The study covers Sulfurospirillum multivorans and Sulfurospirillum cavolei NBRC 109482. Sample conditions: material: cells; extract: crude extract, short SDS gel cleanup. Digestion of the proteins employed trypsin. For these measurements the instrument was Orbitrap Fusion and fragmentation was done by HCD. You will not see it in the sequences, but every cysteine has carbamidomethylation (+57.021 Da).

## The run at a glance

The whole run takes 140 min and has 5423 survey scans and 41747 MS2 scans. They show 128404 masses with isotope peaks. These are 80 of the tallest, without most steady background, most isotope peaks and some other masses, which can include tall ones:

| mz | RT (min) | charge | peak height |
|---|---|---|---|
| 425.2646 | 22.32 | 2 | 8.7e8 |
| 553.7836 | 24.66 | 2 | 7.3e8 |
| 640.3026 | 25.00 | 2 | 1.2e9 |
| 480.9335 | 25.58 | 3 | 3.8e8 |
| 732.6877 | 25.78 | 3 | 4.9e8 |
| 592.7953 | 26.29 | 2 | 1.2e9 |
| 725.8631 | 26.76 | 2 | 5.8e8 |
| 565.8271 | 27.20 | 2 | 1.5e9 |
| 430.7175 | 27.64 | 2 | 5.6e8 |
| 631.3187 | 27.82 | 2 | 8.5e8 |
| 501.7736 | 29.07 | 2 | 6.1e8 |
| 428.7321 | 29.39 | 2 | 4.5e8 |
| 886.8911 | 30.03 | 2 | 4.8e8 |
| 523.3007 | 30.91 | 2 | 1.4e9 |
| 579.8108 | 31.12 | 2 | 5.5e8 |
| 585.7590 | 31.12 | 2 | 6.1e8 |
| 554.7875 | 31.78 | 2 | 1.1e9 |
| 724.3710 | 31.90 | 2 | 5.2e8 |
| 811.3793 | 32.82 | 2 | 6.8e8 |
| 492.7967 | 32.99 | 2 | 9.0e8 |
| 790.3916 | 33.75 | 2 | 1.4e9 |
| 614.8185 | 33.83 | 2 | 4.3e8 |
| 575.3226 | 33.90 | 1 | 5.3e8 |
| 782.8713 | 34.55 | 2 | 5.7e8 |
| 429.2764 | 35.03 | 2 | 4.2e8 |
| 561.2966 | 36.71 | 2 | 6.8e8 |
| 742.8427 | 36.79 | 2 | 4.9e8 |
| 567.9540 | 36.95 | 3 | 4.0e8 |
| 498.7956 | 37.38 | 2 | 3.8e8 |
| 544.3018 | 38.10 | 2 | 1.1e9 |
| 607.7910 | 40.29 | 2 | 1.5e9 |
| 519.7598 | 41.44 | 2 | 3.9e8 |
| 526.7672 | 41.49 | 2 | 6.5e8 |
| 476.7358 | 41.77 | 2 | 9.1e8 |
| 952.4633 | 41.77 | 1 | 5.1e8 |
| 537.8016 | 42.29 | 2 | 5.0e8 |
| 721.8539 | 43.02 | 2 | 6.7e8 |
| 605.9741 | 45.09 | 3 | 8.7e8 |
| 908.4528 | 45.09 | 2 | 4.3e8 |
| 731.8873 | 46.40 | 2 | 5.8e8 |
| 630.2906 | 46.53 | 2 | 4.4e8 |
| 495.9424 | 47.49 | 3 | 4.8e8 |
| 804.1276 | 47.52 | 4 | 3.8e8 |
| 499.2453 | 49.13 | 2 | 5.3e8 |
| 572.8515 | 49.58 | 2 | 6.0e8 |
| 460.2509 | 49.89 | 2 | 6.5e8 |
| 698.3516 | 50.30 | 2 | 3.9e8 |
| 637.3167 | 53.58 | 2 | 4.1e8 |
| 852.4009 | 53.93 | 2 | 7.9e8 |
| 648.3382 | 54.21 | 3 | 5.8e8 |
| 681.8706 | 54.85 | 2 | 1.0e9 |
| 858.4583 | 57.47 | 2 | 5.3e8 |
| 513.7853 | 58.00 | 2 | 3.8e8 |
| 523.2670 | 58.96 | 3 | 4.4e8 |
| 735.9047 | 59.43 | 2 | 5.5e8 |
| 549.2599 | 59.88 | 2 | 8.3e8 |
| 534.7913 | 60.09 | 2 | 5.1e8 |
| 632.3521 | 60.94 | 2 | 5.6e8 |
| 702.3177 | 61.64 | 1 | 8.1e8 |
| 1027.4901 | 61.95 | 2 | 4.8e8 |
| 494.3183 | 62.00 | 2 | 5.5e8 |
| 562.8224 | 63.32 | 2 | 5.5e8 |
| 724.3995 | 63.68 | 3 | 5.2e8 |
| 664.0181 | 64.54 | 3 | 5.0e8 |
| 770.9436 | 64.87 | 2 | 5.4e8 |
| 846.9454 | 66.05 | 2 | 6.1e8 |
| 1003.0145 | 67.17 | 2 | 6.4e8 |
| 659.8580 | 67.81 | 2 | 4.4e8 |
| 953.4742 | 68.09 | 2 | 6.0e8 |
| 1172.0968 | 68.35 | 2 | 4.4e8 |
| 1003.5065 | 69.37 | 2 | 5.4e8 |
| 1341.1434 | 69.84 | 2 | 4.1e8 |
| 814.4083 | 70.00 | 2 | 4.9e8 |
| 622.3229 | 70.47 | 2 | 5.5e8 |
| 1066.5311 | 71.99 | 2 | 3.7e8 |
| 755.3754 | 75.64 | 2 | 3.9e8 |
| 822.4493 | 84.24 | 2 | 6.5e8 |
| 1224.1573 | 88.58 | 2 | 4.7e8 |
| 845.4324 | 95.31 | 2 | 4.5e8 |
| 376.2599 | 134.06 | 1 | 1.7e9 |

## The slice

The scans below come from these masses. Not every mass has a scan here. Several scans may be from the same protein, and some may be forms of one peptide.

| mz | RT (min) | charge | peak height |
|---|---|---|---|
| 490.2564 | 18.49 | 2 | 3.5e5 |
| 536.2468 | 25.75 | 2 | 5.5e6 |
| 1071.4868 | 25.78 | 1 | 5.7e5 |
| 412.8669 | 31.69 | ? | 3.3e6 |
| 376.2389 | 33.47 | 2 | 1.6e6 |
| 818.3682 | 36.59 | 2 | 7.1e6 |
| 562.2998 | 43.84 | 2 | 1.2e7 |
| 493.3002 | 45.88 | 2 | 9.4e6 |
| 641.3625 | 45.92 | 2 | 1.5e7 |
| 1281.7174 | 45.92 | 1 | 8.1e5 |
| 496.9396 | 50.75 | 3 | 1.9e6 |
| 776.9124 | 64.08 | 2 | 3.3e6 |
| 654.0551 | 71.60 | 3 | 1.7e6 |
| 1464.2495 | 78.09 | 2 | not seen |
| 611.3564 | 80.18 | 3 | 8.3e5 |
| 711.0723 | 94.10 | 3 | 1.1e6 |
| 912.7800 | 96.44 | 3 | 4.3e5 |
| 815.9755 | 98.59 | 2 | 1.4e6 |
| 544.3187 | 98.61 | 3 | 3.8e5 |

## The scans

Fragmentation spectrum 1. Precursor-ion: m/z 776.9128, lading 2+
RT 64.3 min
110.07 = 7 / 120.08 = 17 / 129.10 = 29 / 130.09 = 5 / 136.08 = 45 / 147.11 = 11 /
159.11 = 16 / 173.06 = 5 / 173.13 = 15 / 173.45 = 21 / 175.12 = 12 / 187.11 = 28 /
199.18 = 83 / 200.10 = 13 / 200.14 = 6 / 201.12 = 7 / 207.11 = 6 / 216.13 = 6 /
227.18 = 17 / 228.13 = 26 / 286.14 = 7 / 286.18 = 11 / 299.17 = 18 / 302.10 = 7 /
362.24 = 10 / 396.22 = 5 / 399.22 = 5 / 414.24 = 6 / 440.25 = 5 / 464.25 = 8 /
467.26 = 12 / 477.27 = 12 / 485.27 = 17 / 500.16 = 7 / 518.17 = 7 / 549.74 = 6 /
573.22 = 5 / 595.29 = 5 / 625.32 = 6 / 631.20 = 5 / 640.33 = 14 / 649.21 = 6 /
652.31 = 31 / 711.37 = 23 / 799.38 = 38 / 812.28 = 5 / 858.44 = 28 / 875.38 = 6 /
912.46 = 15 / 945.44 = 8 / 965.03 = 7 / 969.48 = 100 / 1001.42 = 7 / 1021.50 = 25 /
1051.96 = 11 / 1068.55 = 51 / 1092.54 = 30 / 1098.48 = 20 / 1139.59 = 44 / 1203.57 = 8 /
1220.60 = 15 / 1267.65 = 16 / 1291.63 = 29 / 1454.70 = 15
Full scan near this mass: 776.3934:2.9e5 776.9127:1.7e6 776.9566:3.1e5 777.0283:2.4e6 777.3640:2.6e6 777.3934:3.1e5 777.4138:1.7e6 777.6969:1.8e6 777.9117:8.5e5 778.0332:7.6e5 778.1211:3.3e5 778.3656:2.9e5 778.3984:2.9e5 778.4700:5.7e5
Top hit: SVVQAVGLFGMSTTR, probability 99%
From: Metal-dependent hydrolase domain-containing protein (SMUL_0732, A0AA86AK42)
Annotated peaks:
969.48 → y9
1068.55 → y10
1139.59 → y11
799.38 → y7
652.31 → y6
187.11 → b2
228.13 → VQ internal
299.17 → VQA internal
120.08 → immonium F
485.27 → b5
1267.65 → y12
159.11 → a2
912.46 → y8
200.10 → QA internal
467.26 → b5-18
175.12 → y1
286.18 → b3
464.25 → y4
414.24 → b4
625.32 → y12-18^2
200.14 → VQ-28 internal
595.29 → y5
396.22 → b4-18
Another precursor seems to contribute: IIGDETDMYAQAYFAYDSKK, 3+, precursor 777.03. Ions: y1 147.11, b2 227.18, y3 362.24, b4 399.22, y4 477.27, y5 640.33, y6 711.37, y7 858.44, b8 875.38, y8 1021.50, y9 1092.54, y10 1220.60, y11 1291.63, y12 1454.70

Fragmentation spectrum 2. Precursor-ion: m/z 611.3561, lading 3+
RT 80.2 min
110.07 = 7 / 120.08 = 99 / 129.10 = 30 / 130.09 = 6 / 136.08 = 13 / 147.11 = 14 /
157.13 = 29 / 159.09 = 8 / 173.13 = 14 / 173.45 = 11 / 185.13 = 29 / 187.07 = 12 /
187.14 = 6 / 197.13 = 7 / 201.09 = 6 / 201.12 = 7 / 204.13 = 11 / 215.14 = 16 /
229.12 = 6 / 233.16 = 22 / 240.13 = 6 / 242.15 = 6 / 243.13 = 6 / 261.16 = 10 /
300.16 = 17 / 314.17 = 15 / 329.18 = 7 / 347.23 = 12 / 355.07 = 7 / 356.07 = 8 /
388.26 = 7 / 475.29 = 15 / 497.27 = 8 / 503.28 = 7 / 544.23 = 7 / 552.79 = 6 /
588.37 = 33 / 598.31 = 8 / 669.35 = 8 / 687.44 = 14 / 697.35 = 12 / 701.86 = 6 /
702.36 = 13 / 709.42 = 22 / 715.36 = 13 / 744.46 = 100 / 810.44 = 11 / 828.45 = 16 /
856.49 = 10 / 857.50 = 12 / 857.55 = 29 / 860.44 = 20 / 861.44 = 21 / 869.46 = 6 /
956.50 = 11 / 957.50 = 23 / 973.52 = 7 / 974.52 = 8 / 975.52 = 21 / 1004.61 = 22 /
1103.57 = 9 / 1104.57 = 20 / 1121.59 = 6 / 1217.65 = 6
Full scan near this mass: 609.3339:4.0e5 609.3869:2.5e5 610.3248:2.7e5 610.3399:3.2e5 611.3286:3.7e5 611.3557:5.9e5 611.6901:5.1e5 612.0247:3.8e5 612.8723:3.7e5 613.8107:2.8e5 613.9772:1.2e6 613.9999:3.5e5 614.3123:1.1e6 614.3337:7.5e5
Top hit: EKLDQTLFLGVIQSLK, probability 99%
From: Metal-dependent hydrolase domain-containing protein (SMUL_0732, A0AA86AK42)
Annotated peaks:
744.46 → y7
120.08 → immonium F
588.37 → y5
129.10 → y1-18
857.55 → y8
957.50 → b8-18
233.16 → LF-28 internal
1004.61 → y9
975.52 → b8
828.45 → b7
215.14 → TL internal
475.29 → y4
147.11 → y1
687.44 → y6
173.13 → SL-28 internal
715.36 → b6
347.23 → y3
697.35 → b6-18
810.44 → b7-18
261.16 → LF internal
197.13 → TL-18 internal
329.18 → IQS internal
201.12 → SL internal
242.15 → IQ internal
240.13 → b2-18
187.14 → TL-28 internal
130.09 → y1-17
229.12 → LD internal
Another precursor seems to contribute: LAEIGEIFSSIAHQWK, 3+, precursor 610.33. Ions: b2 185.13, b3 314.17, y4 598.31, y5 669.35, y7 869.46, y8 956.50, y9 1103.57

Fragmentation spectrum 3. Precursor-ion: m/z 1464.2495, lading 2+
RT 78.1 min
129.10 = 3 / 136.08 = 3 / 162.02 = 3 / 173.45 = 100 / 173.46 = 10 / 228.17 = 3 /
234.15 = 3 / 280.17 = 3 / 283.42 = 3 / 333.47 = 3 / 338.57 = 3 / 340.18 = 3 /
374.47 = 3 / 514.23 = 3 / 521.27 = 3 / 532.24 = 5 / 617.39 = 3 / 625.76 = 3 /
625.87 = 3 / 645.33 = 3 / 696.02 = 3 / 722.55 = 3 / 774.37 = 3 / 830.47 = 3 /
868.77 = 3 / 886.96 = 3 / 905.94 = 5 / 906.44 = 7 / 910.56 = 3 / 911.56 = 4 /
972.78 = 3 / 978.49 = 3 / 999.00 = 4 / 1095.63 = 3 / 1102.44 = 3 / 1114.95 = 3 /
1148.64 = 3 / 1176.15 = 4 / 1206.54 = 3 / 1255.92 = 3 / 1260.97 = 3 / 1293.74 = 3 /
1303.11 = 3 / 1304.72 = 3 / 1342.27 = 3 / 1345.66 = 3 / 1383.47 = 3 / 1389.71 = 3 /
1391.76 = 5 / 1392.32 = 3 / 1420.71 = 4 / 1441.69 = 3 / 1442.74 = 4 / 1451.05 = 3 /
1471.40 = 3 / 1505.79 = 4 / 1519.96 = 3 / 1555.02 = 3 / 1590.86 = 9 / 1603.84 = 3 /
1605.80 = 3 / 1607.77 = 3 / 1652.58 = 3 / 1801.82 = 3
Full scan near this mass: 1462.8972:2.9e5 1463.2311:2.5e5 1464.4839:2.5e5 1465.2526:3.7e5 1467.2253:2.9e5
Top hit: TMVEAIEYTDAIGAAPEAIRPYSFALK, probability 60%; else something unlisted, probability 40%
From: Metal-dependent hydrolase domain-containing protein (SMUL_0732, A0AA86AK42), if the peptide is right
Annotated peaks:
1590.86 → y15
1391.76 → y12
532.24 → b5
645.33 → b6
136.08 → immonium Y
129.10 → y1-18
514.23 → b5-18
1206.54 → b11-18
1148.64 → y10-17
774.37 → b7

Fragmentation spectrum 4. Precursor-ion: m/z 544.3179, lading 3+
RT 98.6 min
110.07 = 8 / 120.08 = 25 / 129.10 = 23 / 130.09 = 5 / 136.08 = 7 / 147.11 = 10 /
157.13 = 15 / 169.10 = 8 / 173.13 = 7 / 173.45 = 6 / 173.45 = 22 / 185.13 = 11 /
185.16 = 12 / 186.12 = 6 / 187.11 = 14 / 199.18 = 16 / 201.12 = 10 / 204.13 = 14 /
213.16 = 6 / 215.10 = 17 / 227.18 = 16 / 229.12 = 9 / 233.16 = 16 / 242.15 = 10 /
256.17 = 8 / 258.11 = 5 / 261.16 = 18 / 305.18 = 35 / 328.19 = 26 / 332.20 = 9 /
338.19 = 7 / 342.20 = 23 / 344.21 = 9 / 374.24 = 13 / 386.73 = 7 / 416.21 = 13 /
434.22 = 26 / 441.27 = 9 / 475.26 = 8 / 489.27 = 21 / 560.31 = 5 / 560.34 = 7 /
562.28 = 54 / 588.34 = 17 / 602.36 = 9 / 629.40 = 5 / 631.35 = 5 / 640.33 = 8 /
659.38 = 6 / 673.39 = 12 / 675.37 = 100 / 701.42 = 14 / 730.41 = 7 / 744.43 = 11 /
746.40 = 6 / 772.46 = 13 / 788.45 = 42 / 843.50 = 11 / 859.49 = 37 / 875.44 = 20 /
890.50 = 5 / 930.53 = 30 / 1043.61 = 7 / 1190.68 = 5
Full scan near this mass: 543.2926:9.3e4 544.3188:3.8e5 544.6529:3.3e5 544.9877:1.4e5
Top hit: VDLLFLAALLQETGK, probability 99%
From: Metal-dependent hydrolase domain-containing protein (SMUL_0732, A0AA86AK42)
Annotated peaks:
675.37 → y6
562.28 → y5
788.45 → y7
859.49 → y8
305.18 → y3
930.53 → y9
328.19 → b3
434.22 → y4
120.08 → immonium F
129.10 → y1-18
342.20 → DLL internal
489.27 → DLLF internal
261.16 → LF internal
215.10 → b2
588.34 → b5
227.18 → LL internal
199.18 → LL-28 internal
233.16 → LF-28 internal
157.13 → LA-28 internal
204.13 → y2
701.42 → b6
187.11 → a2
416.21 → y4-18
374.24 → LLF internal
772.46 → b7
185.13 → LA internal
843.50 → b8
147.11 → y1
201.12 → DL-28 internal
242.15 → LQ internal
441.27 → b4
332.20 → FLA internal
229.12 → DL internal
256.17 → LAA internal
560.34 → a5
1043.61 → y10
338.19 → y6^2
186.12 → y2-18
258.11 → QE internal
130.09 → y1-17
1190.68 → y11

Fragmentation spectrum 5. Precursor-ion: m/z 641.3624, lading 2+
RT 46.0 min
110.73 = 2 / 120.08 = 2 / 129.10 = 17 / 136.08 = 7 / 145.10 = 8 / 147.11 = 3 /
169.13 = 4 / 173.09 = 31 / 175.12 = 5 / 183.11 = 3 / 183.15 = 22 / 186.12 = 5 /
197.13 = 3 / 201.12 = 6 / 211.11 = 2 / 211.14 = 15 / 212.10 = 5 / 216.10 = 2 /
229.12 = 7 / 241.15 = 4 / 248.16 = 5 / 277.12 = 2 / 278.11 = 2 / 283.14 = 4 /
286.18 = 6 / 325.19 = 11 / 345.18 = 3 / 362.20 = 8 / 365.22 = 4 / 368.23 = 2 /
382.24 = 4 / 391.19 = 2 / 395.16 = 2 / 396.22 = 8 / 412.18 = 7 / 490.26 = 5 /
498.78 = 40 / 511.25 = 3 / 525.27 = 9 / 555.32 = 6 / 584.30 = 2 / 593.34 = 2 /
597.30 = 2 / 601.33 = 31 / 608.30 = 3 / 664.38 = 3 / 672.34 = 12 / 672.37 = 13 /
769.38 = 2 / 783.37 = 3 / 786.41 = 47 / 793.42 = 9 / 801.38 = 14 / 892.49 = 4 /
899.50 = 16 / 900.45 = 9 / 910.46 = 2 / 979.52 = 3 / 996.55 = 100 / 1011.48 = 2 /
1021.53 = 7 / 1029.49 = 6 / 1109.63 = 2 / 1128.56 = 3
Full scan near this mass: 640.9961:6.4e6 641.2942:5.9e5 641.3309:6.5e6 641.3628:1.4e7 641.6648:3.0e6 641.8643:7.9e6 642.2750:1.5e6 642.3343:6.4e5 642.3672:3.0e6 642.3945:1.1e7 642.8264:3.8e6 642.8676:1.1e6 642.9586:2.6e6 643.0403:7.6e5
Top hit: TAIPLNAPLSER, probability 99%
From: Metal-dependent hydrolase domain-containing protein (SMUL_0732, A0AA86AK42)
Annotated peaks:
996.55 → y9
786.41 → y7
498.78 → y9^2
173.09 → b2
601.33 → y5
183.15 → IP-28 internal
899.50 → y8
211.14 → IP internal
672.37 → y6
325.19 → PLN internal
396.22 → PLNA internal
145.10 → a2
201.12 → LS internal
555.32 → y10^2
286.18 → b3
175.12 → y1
490.26 → y9-17^2
283.14 → NAP internal
365.22 → b4-18
183.11 → LS-18 internal
979.52 → y9-17
769.38 → y7-17
1109.63 → y10
584.30 → y5-17
391.19 → y3
Another precursor seems to contribute: GKPVPNAEVEVEFYNTK, 3+, precursor 640.99. Ions: y1 147.11, b2 186.12, y2 248.16, y3 362.20, b4 382.24, y4 525.27, b6 593.34, b7 664.38, y5 672.34, b8 793.42, y6 801.38, b9 892.49, y7 900.45, b10 1021.53, y8 1029.49, y9 1128.56

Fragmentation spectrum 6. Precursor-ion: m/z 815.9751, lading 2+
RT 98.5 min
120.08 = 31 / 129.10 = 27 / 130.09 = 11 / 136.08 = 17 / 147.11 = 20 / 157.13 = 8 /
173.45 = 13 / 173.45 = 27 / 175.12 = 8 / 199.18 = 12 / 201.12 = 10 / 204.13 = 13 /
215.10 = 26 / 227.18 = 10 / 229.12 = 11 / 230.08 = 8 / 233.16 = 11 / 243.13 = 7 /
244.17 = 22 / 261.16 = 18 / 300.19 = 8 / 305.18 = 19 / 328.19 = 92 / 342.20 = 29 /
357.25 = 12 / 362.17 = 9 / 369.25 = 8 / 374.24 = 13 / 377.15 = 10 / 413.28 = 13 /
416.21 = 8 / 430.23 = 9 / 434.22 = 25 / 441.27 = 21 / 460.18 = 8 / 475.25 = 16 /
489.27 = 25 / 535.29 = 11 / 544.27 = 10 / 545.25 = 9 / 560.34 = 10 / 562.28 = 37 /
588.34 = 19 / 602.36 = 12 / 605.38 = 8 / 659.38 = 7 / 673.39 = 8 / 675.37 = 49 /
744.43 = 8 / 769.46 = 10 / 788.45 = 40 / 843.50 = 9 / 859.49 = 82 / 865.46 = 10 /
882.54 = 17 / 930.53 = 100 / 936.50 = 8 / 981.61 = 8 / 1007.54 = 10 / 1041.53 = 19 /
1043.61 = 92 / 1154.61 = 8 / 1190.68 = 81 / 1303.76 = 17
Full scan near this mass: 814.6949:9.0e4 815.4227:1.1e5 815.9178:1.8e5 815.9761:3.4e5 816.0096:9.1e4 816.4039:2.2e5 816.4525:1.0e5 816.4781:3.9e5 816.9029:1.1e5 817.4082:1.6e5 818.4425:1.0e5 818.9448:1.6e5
Same neutral mass as scan 4, in a different charge state and at about the same time. Recurring here: that scan's y4, y5, y6, y7, y8, y9, y10 and y11.
Top hit: VDLLFLAALLQETGK, probability 99%
From: Metal-dependent hydrolase domain-containing protein (SMUL_0732, A0AA86AK42)
Annotated peaks:
930.53 → y9
328.19 → b3
1043.61 → y10
859.49 → y8
1190.68 → y11
675.37 → y6
788.45 → y7
562.28 → y5
120.08 → immonium F
342.20 → DLL internal
129.10 → y1-18
215.10 → b2
434.22 → y4
489.27 → DLLF internal
441.27 → b4
147.11 → y1
305.18 → y3
588.34 → b5
261.16 → LF internal
1303.76 → y12
204.13 → y2
413.28 → a4
374.24 → LLF internal
199.18 → LL-28 internal
229.12 → DL internal
233.16 → LF-28 internal
130.09 → y1-17
560.34 → a5
201.12 → DL-28 internal
227.18 → LL internal
544.27 → y5-18
843.50 → b8
545.25 → y5-17
369.25 → LAAL internal
416.21 → y4-18
300.19 → a3

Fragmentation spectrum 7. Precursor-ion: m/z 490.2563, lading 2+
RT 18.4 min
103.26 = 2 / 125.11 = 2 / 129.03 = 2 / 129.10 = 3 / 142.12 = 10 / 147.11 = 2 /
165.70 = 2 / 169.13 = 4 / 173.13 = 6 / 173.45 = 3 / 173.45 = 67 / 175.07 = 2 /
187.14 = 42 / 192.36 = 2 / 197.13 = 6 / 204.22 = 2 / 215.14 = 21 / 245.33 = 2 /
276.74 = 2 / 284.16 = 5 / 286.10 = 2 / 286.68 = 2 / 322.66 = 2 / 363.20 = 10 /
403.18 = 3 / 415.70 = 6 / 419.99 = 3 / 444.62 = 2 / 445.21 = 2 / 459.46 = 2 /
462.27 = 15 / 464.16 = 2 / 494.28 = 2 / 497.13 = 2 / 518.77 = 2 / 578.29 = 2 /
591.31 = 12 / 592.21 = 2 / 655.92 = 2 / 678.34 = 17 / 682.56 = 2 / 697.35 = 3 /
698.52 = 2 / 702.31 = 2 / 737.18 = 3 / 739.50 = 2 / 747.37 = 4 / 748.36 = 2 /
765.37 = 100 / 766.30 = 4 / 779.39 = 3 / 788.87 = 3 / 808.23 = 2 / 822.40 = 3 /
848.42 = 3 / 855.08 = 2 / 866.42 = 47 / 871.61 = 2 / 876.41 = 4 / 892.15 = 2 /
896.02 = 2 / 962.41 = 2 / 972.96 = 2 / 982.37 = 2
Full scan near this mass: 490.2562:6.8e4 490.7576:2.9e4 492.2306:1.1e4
Top hit: ITSSEVTSR, probability 99%
From: Metal-dependent hydrolase domain-containing protein (SMUL_0732, A0AA86AK42)
Annotated peaks:
765.37 → y7
866.42 → y8
187.14 → a2
215.14 → b2
678.34 → y6
462.27 → y4
591.31 → y5
363.20 → y3
197.13 → b2-18
284.16 → b3-18
747.37 → y7-18
848.42 → y8-18
403.18 → SSEV internal
175.07 → SS internal

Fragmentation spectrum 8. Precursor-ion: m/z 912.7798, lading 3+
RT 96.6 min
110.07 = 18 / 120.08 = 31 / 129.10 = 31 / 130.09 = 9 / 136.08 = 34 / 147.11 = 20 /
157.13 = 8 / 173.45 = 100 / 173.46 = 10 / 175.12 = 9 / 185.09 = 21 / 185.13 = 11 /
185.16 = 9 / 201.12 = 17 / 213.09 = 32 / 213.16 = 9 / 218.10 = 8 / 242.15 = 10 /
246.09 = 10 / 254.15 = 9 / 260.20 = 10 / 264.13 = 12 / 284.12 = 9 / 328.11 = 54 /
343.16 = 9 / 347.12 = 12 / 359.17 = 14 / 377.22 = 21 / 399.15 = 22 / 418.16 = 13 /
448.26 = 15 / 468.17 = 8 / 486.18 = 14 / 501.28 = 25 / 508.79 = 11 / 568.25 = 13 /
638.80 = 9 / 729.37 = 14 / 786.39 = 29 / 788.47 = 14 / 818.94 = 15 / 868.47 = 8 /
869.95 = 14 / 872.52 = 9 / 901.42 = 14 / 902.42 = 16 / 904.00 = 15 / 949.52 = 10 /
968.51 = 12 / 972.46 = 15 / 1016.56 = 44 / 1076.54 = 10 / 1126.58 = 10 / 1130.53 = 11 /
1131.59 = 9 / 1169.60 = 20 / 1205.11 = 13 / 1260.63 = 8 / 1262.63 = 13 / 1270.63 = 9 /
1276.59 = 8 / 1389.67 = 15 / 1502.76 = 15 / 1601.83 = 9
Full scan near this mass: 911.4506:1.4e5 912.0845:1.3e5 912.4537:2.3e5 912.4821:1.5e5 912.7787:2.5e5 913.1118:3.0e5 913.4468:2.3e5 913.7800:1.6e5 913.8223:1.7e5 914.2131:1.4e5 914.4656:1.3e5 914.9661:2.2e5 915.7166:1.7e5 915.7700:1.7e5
Top hit: DPDASVNDLAHVIEEDPMMVANLLK, probability 99%
From: Metal-dependent hydrolase domain-containing protein (SMUL_0732, A0AA86AK42)
Annotated peaks:
328.11 → b3
1016.56 → y9
213.09 → b2
129.10 → y1-18
399.15 → b4
185.09 → a2
1169.60 → y21^2
147.11 → y1
110.07 → immonium H
1389.67 → y12
1502.76 → y13
788.47 → y7
869.95 → y15^2
486.18 → b5
1205.11 → y22^2
568.25 → b11^2
1262.63 → y23^2
508.79 → y9^2
1076.54 → y19^2
260.20 → y2
343.16 → NDL internal
1131.59 → y10
130.09 → y1-17
1601.83 → y14
284.12 → PDA internal
468.17 → b5-18
1260.63 → y11

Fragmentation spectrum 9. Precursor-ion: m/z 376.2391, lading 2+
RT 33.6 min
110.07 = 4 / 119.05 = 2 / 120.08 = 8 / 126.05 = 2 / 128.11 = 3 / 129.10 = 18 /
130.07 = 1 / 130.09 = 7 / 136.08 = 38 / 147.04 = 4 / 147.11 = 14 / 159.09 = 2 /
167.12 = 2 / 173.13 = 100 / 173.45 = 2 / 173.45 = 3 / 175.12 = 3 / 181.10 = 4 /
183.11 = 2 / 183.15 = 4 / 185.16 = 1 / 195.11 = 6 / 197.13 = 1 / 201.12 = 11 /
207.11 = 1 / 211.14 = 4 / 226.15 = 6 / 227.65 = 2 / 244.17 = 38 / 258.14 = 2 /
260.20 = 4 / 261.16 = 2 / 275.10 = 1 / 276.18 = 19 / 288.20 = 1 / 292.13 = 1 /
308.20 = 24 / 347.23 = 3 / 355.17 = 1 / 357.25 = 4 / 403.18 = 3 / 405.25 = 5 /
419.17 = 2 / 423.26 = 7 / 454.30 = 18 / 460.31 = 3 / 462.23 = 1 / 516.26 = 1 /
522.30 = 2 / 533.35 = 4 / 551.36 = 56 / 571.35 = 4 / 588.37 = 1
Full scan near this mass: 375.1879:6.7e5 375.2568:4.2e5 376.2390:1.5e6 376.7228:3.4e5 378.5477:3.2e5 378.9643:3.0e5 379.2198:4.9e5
Top hit: SLPPLPK, probability 90%
From: Metal-dependent hydrolase domain-containing protein (SMUL_0732, A0AA86AK42)
Annotated peaks:
173.13 → a2
551.36 → y5
244.17 → y2
308.20 → LPP internal
276.18 → y5^2
454.30 → y4
129.10 → y1-18
147.11 → y1
201.12 → b2
130.09 → y1-17
195.11 → PP internal
226.15 → y2-18
405.25 → PPLP internal
211.14 → LP internal
357.25 → y3
183.15 → LP-28 internal
167.12 → PP-28 internal
227.65 → y4^2
183.11 → b2-18

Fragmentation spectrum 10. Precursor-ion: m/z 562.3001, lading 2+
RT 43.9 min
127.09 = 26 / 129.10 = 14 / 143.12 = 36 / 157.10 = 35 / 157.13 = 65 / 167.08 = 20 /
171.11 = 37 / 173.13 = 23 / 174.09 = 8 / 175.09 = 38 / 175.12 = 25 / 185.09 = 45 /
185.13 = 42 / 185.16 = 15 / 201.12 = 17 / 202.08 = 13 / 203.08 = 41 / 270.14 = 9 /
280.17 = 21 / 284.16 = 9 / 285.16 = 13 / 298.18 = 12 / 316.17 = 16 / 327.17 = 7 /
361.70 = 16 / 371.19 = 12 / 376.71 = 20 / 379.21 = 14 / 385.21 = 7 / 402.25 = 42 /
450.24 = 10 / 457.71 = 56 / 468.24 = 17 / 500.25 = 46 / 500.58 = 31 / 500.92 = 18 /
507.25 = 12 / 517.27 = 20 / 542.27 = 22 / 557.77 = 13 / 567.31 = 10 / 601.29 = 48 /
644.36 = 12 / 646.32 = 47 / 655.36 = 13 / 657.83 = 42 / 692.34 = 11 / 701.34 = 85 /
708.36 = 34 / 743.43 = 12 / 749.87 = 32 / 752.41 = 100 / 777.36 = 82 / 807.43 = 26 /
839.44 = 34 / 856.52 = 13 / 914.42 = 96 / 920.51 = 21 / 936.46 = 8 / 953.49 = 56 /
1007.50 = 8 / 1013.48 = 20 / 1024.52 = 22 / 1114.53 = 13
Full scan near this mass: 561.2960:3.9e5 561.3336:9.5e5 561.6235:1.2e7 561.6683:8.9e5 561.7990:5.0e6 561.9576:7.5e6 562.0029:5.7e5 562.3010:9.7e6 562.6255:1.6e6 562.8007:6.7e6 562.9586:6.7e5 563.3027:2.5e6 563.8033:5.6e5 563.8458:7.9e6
Top hit: VANSPLYGFR, probability 99%
From: Metal-dependent hydrolase domain-containing protein (SMUL_0732, A0AA86AK42)
Annotated peaks:
752.41 → y6
953.49 → y8
171.11 → b2
143.12 → a2
839.44 → y7
175.12 → y1
542.27 → y4
1024.52 → y9
280.17 → SPL-18 internal
376.71 → y6^2
468.24 → y8-18^2
379.21 → y3
655.36 → y5
285.16 → b3
298.18 → SPL internal
1007.50 → y9-17
936.46 → y8-17
Another precursor seems to contribute: IAPSLSTVHMEDINR, 3+, precursor 561.62. Ions: b2 185.13, y3 402.25, y4 517.27, y5 646.32, y6 777.36, y7 914.42, y8 1013.48, y9 1114.53

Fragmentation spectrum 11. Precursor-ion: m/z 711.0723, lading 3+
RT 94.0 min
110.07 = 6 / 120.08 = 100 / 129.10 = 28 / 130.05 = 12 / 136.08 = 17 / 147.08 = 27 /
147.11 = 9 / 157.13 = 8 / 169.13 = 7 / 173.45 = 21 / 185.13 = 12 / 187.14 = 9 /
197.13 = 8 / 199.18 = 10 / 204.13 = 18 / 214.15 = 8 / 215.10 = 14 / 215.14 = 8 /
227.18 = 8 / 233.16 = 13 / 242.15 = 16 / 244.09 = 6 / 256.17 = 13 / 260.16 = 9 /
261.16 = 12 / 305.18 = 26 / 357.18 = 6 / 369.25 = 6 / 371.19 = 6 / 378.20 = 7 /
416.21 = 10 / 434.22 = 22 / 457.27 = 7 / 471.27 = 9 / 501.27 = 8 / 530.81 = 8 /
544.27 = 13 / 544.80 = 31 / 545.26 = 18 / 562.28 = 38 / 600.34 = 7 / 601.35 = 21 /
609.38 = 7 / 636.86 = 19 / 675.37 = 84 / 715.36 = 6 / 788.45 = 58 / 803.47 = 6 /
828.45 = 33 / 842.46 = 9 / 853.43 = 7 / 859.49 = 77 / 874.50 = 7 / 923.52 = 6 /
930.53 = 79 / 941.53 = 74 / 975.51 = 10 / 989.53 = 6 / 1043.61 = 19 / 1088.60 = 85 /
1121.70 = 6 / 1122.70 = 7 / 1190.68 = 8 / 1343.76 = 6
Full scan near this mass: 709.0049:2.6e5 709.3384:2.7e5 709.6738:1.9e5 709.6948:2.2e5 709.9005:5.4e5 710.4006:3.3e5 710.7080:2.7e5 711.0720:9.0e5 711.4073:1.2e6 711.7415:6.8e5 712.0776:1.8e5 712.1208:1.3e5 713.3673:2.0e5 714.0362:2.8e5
Relative to scan 6, the neutral mass is about 500.26 Da heavier. Recurring here: scan 6's y4, y5, y6, y7, y8, y9, y10 and y11. Shifted by that mass: scan 6's b3 to 828.45 (b8 here), b4 to 941.53 (b9 here), b5 to 1088.60 (b10 here), b8 to 1343.76 (b13 here).
Top hit: VDASKVDLLFLAALLQETGK, probability 99%
From: Metal-dependent hydrolase domain-containing protein (SMUL_0732, A0AA86AK42)
Annotated peaks:
120.08 → immonium F
1088.60 → b10
675.37 → y6
930.53 → y9
859.49 → y8
941.53 → b9
788.45 → y7
562.28 → y5
828.45 → b8
544.80 → b10^2
129.10 → y1-18
305.18 → y3
434.22 → y4
601.35 → b11^2
636.86 → b12^2
1043.61 → y10
545.26 → y5-17
204.13 → y2
242.15 → LQ internal
215.10 → b2
233.16 → LF-28 internal
256.17 → LAA internal
544.27 → y5-18
261.16 → LF internal
185.13 → LA internal
416.21 → y4-18
199.18 → LL-28 internal
471.27 → b9^2
842.46 → y8-17
147.11 → y1
227.18 → LL internal
501.27 → b5
157.13 → LA-28 internal
1190.68 → y11
214.15 → LQ-28 internal
600.34 → b6
369.25 → LAAL internal
715.36 → b7
1343.76 → b13
371.19 → LQE internal

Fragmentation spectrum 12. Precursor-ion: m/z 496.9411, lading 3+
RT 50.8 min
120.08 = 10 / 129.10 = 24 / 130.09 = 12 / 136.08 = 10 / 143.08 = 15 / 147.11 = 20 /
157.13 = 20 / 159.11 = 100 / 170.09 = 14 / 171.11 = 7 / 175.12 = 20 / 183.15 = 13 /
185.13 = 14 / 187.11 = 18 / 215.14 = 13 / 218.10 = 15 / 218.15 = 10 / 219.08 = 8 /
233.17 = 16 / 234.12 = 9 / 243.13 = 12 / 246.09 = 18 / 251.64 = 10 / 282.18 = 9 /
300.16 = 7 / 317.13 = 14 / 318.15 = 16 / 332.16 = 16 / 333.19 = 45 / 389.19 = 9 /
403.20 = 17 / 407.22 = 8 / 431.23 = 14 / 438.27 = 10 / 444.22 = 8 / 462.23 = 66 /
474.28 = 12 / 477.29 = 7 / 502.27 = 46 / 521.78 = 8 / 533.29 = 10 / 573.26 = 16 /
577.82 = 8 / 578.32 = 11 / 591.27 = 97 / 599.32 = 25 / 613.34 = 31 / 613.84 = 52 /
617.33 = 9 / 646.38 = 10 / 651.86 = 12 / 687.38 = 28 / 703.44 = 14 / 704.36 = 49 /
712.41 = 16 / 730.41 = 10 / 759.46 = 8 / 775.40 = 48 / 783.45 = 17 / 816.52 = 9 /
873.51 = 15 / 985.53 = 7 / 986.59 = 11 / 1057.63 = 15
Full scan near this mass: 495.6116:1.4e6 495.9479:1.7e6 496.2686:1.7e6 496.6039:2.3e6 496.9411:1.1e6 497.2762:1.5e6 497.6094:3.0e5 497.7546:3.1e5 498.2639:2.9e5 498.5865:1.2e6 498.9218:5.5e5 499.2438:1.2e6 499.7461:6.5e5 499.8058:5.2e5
Top hit: SVNMALNLLEKEK, probability 99%
From: Metal-dependent hydrolase domain-containing protein (SMUL_0732, A0AA86AK42)
Annotated peaks:
159.11 → a2
129.10 → y1-18
147.11 → y1
187.11 → b2
1057.63 → y9
873.51 → y7
651.86 → y11^2
130.09 → y1-17
986.59 → y8
533.29 → y4
646.38 → y5
759.46 → y6

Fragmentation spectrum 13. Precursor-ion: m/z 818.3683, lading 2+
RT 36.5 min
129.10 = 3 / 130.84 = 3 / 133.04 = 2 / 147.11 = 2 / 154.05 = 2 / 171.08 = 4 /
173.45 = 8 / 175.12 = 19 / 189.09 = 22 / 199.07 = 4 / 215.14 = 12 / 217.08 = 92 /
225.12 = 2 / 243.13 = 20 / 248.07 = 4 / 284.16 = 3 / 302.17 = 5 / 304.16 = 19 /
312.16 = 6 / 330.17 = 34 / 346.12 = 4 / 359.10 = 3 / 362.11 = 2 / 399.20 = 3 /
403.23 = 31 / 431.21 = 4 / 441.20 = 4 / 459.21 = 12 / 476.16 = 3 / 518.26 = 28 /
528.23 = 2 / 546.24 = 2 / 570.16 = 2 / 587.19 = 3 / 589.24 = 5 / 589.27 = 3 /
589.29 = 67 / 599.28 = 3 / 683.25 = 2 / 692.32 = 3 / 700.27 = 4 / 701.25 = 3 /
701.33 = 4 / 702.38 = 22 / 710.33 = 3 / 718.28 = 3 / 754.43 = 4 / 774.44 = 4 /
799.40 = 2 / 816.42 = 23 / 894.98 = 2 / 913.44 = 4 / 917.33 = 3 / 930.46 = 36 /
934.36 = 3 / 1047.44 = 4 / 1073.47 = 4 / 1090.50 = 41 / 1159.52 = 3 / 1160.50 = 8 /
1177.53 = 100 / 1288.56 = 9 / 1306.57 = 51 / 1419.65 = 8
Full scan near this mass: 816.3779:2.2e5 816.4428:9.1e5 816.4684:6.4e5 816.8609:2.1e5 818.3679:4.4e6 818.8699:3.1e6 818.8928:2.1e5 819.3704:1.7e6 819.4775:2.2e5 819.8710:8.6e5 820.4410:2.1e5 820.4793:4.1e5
Top hit: SEIESCNNIADVER, probability 99%
From: Metal-dependent hydrolase domain-containing protein (SMUL_0732, A0AA86AK42)
Annotated peaks:
1177.53 → y10
217.08 → b2
589.29 → y5
1306.57 → y11
1090.50 → y9
930.46 → y8
330.17 → b3
403.23 → y3
518.26 → y4
816.42 → y7
702.38 → y6
189.09 → a2
243.13 → EI internal
304.16 → y2
175.12 → y1
215.14 → EI-28 internal
459.21 → b4
1288.56 → y11-18
1419.65 → y12
1160.50 → y10-17
312.16 → b3-18
302.17 → a3
913.44 → y8-17
441.20 → b4-18
199.07 → b2-18
431.21 → a4
701.33 → y12-18^2
1073.47 → y9-17
248.07 → SC internal
1047.44 → b9
1159.52 → y10-18
710.33 → y12^2
476.16 → SCNN internal
934.36 → b8
589.27 → y10^2
917.33 → b8-17
546.24 → b5
799.40 → y7-17
528.23 → b5-18
225.12 → EI-18 internal
362.11 → SCN internal
133.04 → immonium C(cam)

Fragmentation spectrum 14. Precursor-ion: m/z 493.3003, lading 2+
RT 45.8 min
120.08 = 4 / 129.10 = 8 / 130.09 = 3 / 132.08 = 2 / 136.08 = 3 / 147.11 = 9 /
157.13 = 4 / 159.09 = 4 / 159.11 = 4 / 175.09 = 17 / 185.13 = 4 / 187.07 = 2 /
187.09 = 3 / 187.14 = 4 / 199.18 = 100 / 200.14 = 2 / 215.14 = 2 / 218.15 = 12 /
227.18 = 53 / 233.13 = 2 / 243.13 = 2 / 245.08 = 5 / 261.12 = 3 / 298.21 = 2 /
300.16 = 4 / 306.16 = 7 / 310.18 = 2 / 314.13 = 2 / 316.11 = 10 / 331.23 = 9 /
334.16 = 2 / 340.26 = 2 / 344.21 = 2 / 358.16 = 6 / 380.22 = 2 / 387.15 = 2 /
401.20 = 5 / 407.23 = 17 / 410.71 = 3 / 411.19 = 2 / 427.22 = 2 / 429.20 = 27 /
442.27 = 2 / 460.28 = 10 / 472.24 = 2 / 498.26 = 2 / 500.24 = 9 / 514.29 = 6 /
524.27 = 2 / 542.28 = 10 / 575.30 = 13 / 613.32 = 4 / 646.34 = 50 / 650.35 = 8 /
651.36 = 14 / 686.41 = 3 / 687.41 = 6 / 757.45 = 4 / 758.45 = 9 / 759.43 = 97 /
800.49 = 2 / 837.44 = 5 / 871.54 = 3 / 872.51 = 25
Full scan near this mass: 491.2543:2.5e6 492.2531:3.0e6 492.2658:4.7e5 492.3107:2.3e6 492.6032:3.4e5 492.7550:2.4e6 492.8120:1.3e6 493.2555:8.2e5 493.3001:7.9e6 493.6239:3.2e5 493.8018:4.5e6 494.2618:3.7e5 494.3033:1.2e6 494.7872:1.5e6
Top hit: ILIADEIAK, probability 99%
From: Metal-dependent hydrolase domain-containing protein (SMUL_0732, A0AA86AK42)
Annotated peaks:
199.18 → a2
759.43 → y7
227.18 → b2
646.34 → y6
429.20 → IADE internal
872.51 → y8
575.30 → y5
218.15 → y2
316.11 → ADE internal
460.28 → y4
331.23 → y3
147.11 → y1
129.10 → y1-18
358.16 → DEI internal
245.08 → DE internal
300.16 → IAD internal
185.13 → IA internal
157.13 → IA-28 internal
130.09 → y1-17
187.07 → AD internal
442.27 → y4-18
200.14 → y2-18
215.14 → EI-28 internal
298.21 → LIA internal
340.26 → b3
243.13 → EI internal
380.22 → y7^2

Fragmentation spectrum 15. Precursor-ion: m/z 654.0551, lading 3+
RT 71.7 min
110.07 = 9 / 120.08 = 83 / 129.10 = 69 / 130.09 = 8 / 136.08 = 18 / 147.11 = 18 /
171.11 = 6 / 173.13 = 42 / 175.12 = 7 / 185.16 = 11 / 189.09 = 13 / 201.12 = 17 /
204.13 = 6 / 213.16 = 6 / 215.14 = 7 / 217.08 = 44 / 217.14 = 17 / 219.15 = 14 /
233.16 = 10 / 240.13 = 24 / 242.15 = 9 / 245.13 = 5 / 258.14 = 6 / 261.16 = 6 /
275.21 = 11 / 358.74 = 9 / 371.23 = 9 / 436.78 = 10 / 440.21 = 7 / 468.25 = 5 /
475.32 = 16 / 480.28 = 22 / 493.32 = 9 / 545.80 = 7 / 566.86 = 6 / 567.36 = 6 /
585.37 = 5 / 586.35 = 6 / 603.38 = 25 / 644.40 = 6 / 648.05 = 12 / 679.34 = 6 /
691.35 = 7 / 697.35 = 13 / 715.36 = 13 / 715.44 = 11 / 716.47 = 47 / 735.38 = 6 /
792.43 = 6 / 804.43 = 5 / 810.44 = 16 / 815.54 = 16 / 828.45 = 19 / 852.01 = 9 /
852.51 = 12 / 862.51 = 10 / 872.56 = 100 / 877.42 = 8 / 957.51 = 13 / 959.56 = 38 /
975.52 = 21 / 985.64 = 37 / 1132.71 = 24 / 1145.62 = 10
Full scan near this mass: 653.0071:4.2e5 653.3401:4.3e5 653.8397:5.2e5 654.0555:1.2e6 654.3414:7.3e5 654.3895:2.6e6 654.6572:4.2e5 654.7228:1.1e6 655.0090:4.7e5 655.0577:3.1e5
Relative to scan 2, this peptide measures about 128.10 Da heavier. The peaks in common include scan 2's b6, b7, b8 and y1. Shifted by that mass: that scan's y3 to 475.32 (y4 here), y4 to 603.38 (y5 here), y5 to 716.47 (y6 here), y6 to 815.54 (y7 here), y7 to 872.56 (y8 here).
Top hit: EKLDQTLFLGVIQSLKK, probability 99%
From: Metal-dependent hydrolase domain-containing protein (SMUL_0732, A0AA86AK42)
Annotated peaks:
872.56 → y8
120.08 → immonium F
129.10 → y1-18
716.47 → y6
173.13 → SL-28 internal
985.64 → y9
603.38 → y5
1132.71 → y10
240.13 → b2-18
975.52 → b8
828.45 → b7
147.11 → y1
201.12 → SL internal
815.54 → y7
475.32 → y4
810.44 → b7-18
715.36 → b6
957.51 → b8-18
697.35 → b6-18
852.51 → y15^2 M+1
648.05 → precursor-18^3
185.16 → VI-28 internal
275.21 → y2
233.16 → LF-28 internal
436.78 → y8^2
1145.62 → b10
358.74 → y6^2
493.32 → y9^2
371.23 → b3
852.01 → y15^2
242.15 → IQ internal
130.09 → y1-17
215.14 → TL internal
567.36 → y10^2 M+1
586.35 → y5-17
171.11 → LG internal
213.16 → VI internal
261.16 → LF internal
258.14 → b2
566.86 → y10^2
585.37 → y5-18
468.25 → b4-18
Another precursor seems to contribute: SEMPFALDVLGK, 2+, precursor 653.84. Ions: y2 204.13, b2 217.08, y6 644.40, y7 715.44, y8 862.51, y9 959.56

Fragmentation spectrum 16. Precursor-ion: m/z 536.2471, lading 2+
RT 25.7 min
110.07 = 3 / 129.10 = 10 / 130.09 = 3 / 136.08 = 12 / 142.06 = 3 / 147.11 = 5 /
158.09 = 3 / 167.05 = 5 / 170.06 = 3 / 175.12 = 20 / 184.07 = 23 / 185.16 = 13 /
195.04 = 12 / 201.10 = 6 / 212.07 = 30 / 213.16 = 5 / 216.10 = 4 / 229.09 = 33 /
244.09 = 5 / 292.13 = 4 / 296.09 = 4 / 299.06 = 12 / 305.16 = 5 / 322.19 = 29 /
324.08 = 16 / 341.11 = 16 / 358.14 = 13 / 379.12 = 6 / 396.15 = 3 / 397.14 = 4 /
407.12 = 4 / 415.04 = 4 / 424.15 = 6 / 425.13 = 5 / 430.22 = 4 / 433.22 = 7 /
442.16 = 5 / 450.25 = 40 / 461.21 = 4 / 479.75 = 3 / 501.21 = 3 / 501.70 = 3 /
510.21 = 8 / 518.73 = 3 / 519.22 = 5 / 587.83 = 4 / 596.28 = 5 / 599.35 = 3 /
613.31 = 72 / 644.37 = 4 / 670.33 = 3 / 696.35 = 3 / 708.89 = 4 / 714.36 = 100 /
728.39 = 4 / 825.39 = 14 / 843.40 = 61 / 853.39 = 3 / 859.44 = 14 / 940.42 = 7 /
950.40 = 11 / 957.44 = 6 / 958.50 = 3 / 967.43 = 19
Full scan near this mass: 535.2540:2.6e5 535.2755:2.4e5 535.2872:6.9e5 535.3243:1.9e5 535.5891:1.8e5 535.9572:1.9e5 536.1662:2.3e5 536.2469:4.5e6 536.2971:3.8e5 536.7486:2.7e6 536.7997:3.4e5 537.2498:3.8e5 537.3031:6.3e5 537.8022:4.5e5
Top hit: NNETYQFR, probability 99%
From: Metal-dependent hydrolase domain-containing protein (SMUL_0732, A0AA86AK42)
Annotated peaks:
714.36 → y5
613.31 → y4
843.40 → y6
450.25 → y3
229.09 → b2
212.07 → b2-17
322.19 → y2
175.12 → y1
341.11 → b3-17
825.39 → y6-18
358.14 → b3
136.08 → immonium Y
940.42 → y7-17
433.22 → y3-17
201.10 → a2
957.44 → y7
442.16 → b4-17
244.09 → NE internal
596.28 → y4-17
305.16 → y2-17
216.10 → NE-28 internal
292.13 → YQ internal
696.35 → y5-18
158.09 → y1-17
Another precursor seems to contribute: IVMEHITTK, 2+, precursor 536.30. Ions: y1 147.11, b2 213.16, y5 599.35, y6 728.39, y7 859.44, y8 958.50

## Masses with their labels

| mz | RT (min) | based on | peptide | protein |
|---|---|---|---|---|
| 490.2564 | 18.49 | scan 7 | ITSSEVTSR | Metal-dependent hydrolase domain-containing protein (A0AA86AK42) |
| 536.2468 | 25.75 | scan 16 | NNETYQFR | Metal-dependent hydrolase domain-containing protein (A0AA86AK42) |
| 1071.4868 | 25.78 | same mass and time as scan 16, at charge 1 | NNETYQFR | Metal-dependent hydrolase domain-containing protein (A0AA86AK42) |
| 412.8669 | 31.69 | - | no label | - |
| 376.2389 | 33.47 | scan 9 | SLPPLPK | Metal-dependent hydrolase domain-containing protein (A0AA86AK42) |
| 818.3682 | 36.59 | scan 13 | SEIESCNNIADVER | Metal-dependent hydrolase domain-containing protein (A0AA86AK42) |
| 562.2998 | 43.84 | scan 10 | VANSPLYGFR | Metal-dependent hydrolase domain-containing protein (A0AA86AK42) |
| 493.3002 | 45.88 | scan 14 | ILIADEIAK | Metal-dependent hydrolase domain-containing protein (A0AA86AK42) |
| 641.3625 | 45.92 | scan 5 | TAIPLNAPLSER | Metal-dependent hydrolase domain-containing protein (A0AA86AK42) |
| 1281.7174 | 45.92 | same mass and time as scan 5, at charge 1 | TAIPLNAPLSER | Metal-dependent hydrolase domain-containing protein (A0AA86AK42) |
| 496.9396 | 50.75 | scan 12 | SVNMALNLLEKEK | Metal-dependent hydrolase domain-containing protein (A0AA86AK42) |
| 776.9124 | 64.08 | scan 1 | SVVQAVGLFGMSTTR | Metal-dependent hydrolase domain-containing protein (A0AA86AK42) |
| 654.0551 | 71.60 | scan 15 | EKLDQTLFLGVIQSLKK | Metal-dependent hydrolase domain-containing protein (A0AA86AK42) |
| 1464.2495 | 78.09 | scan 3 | TMVEAIEYTDAIGAAPEAIRPYSFALK (uncertain) | Metal-dependent hydrolase domain-containing protein (A0AA86AK42), if the peptide is right |
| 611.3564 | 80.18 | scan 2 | EKLDQTLFLGVIQSLK | Metal-dependent hydrolase domain-containing protein (A0AA86AK42) |
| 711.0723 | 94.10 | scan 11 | VDASKVDLLFLAALLQETGK | Metal-dependent hydrolase domain-containing protein (A0AA86AK42) |
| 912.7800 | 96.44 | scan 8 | DPDASVNDLAHVIEEDPMMVANLLK | Metal-dependent hydrolase domain-containing protein (A0AA86AK42) |
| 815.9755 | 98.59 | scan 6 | VDLLFLAALLQETGK | Metal-dependent hydrolase domain-containing protein (A0AA86AK42) |
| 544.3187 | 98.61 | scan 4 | VDLLFLAALLQETGK | Metal-dependent hydrolase domain-containing protein (A0AA86AK42) |

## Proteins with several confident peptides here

- Scans 1, 2, 4, 5, 6, 7, 8, 9, 10, 11, 12, 13, 14, 15 and 16: 14 peptides of Metal-dependent hydrolase domain-containing protein (SMUL_0732, A0AA86AK42). These scans cover residues 11-17, 28-62, 67-81, 125-175, 180-188 and 228-267 of its 269 residues. Scan 3 may belong here too.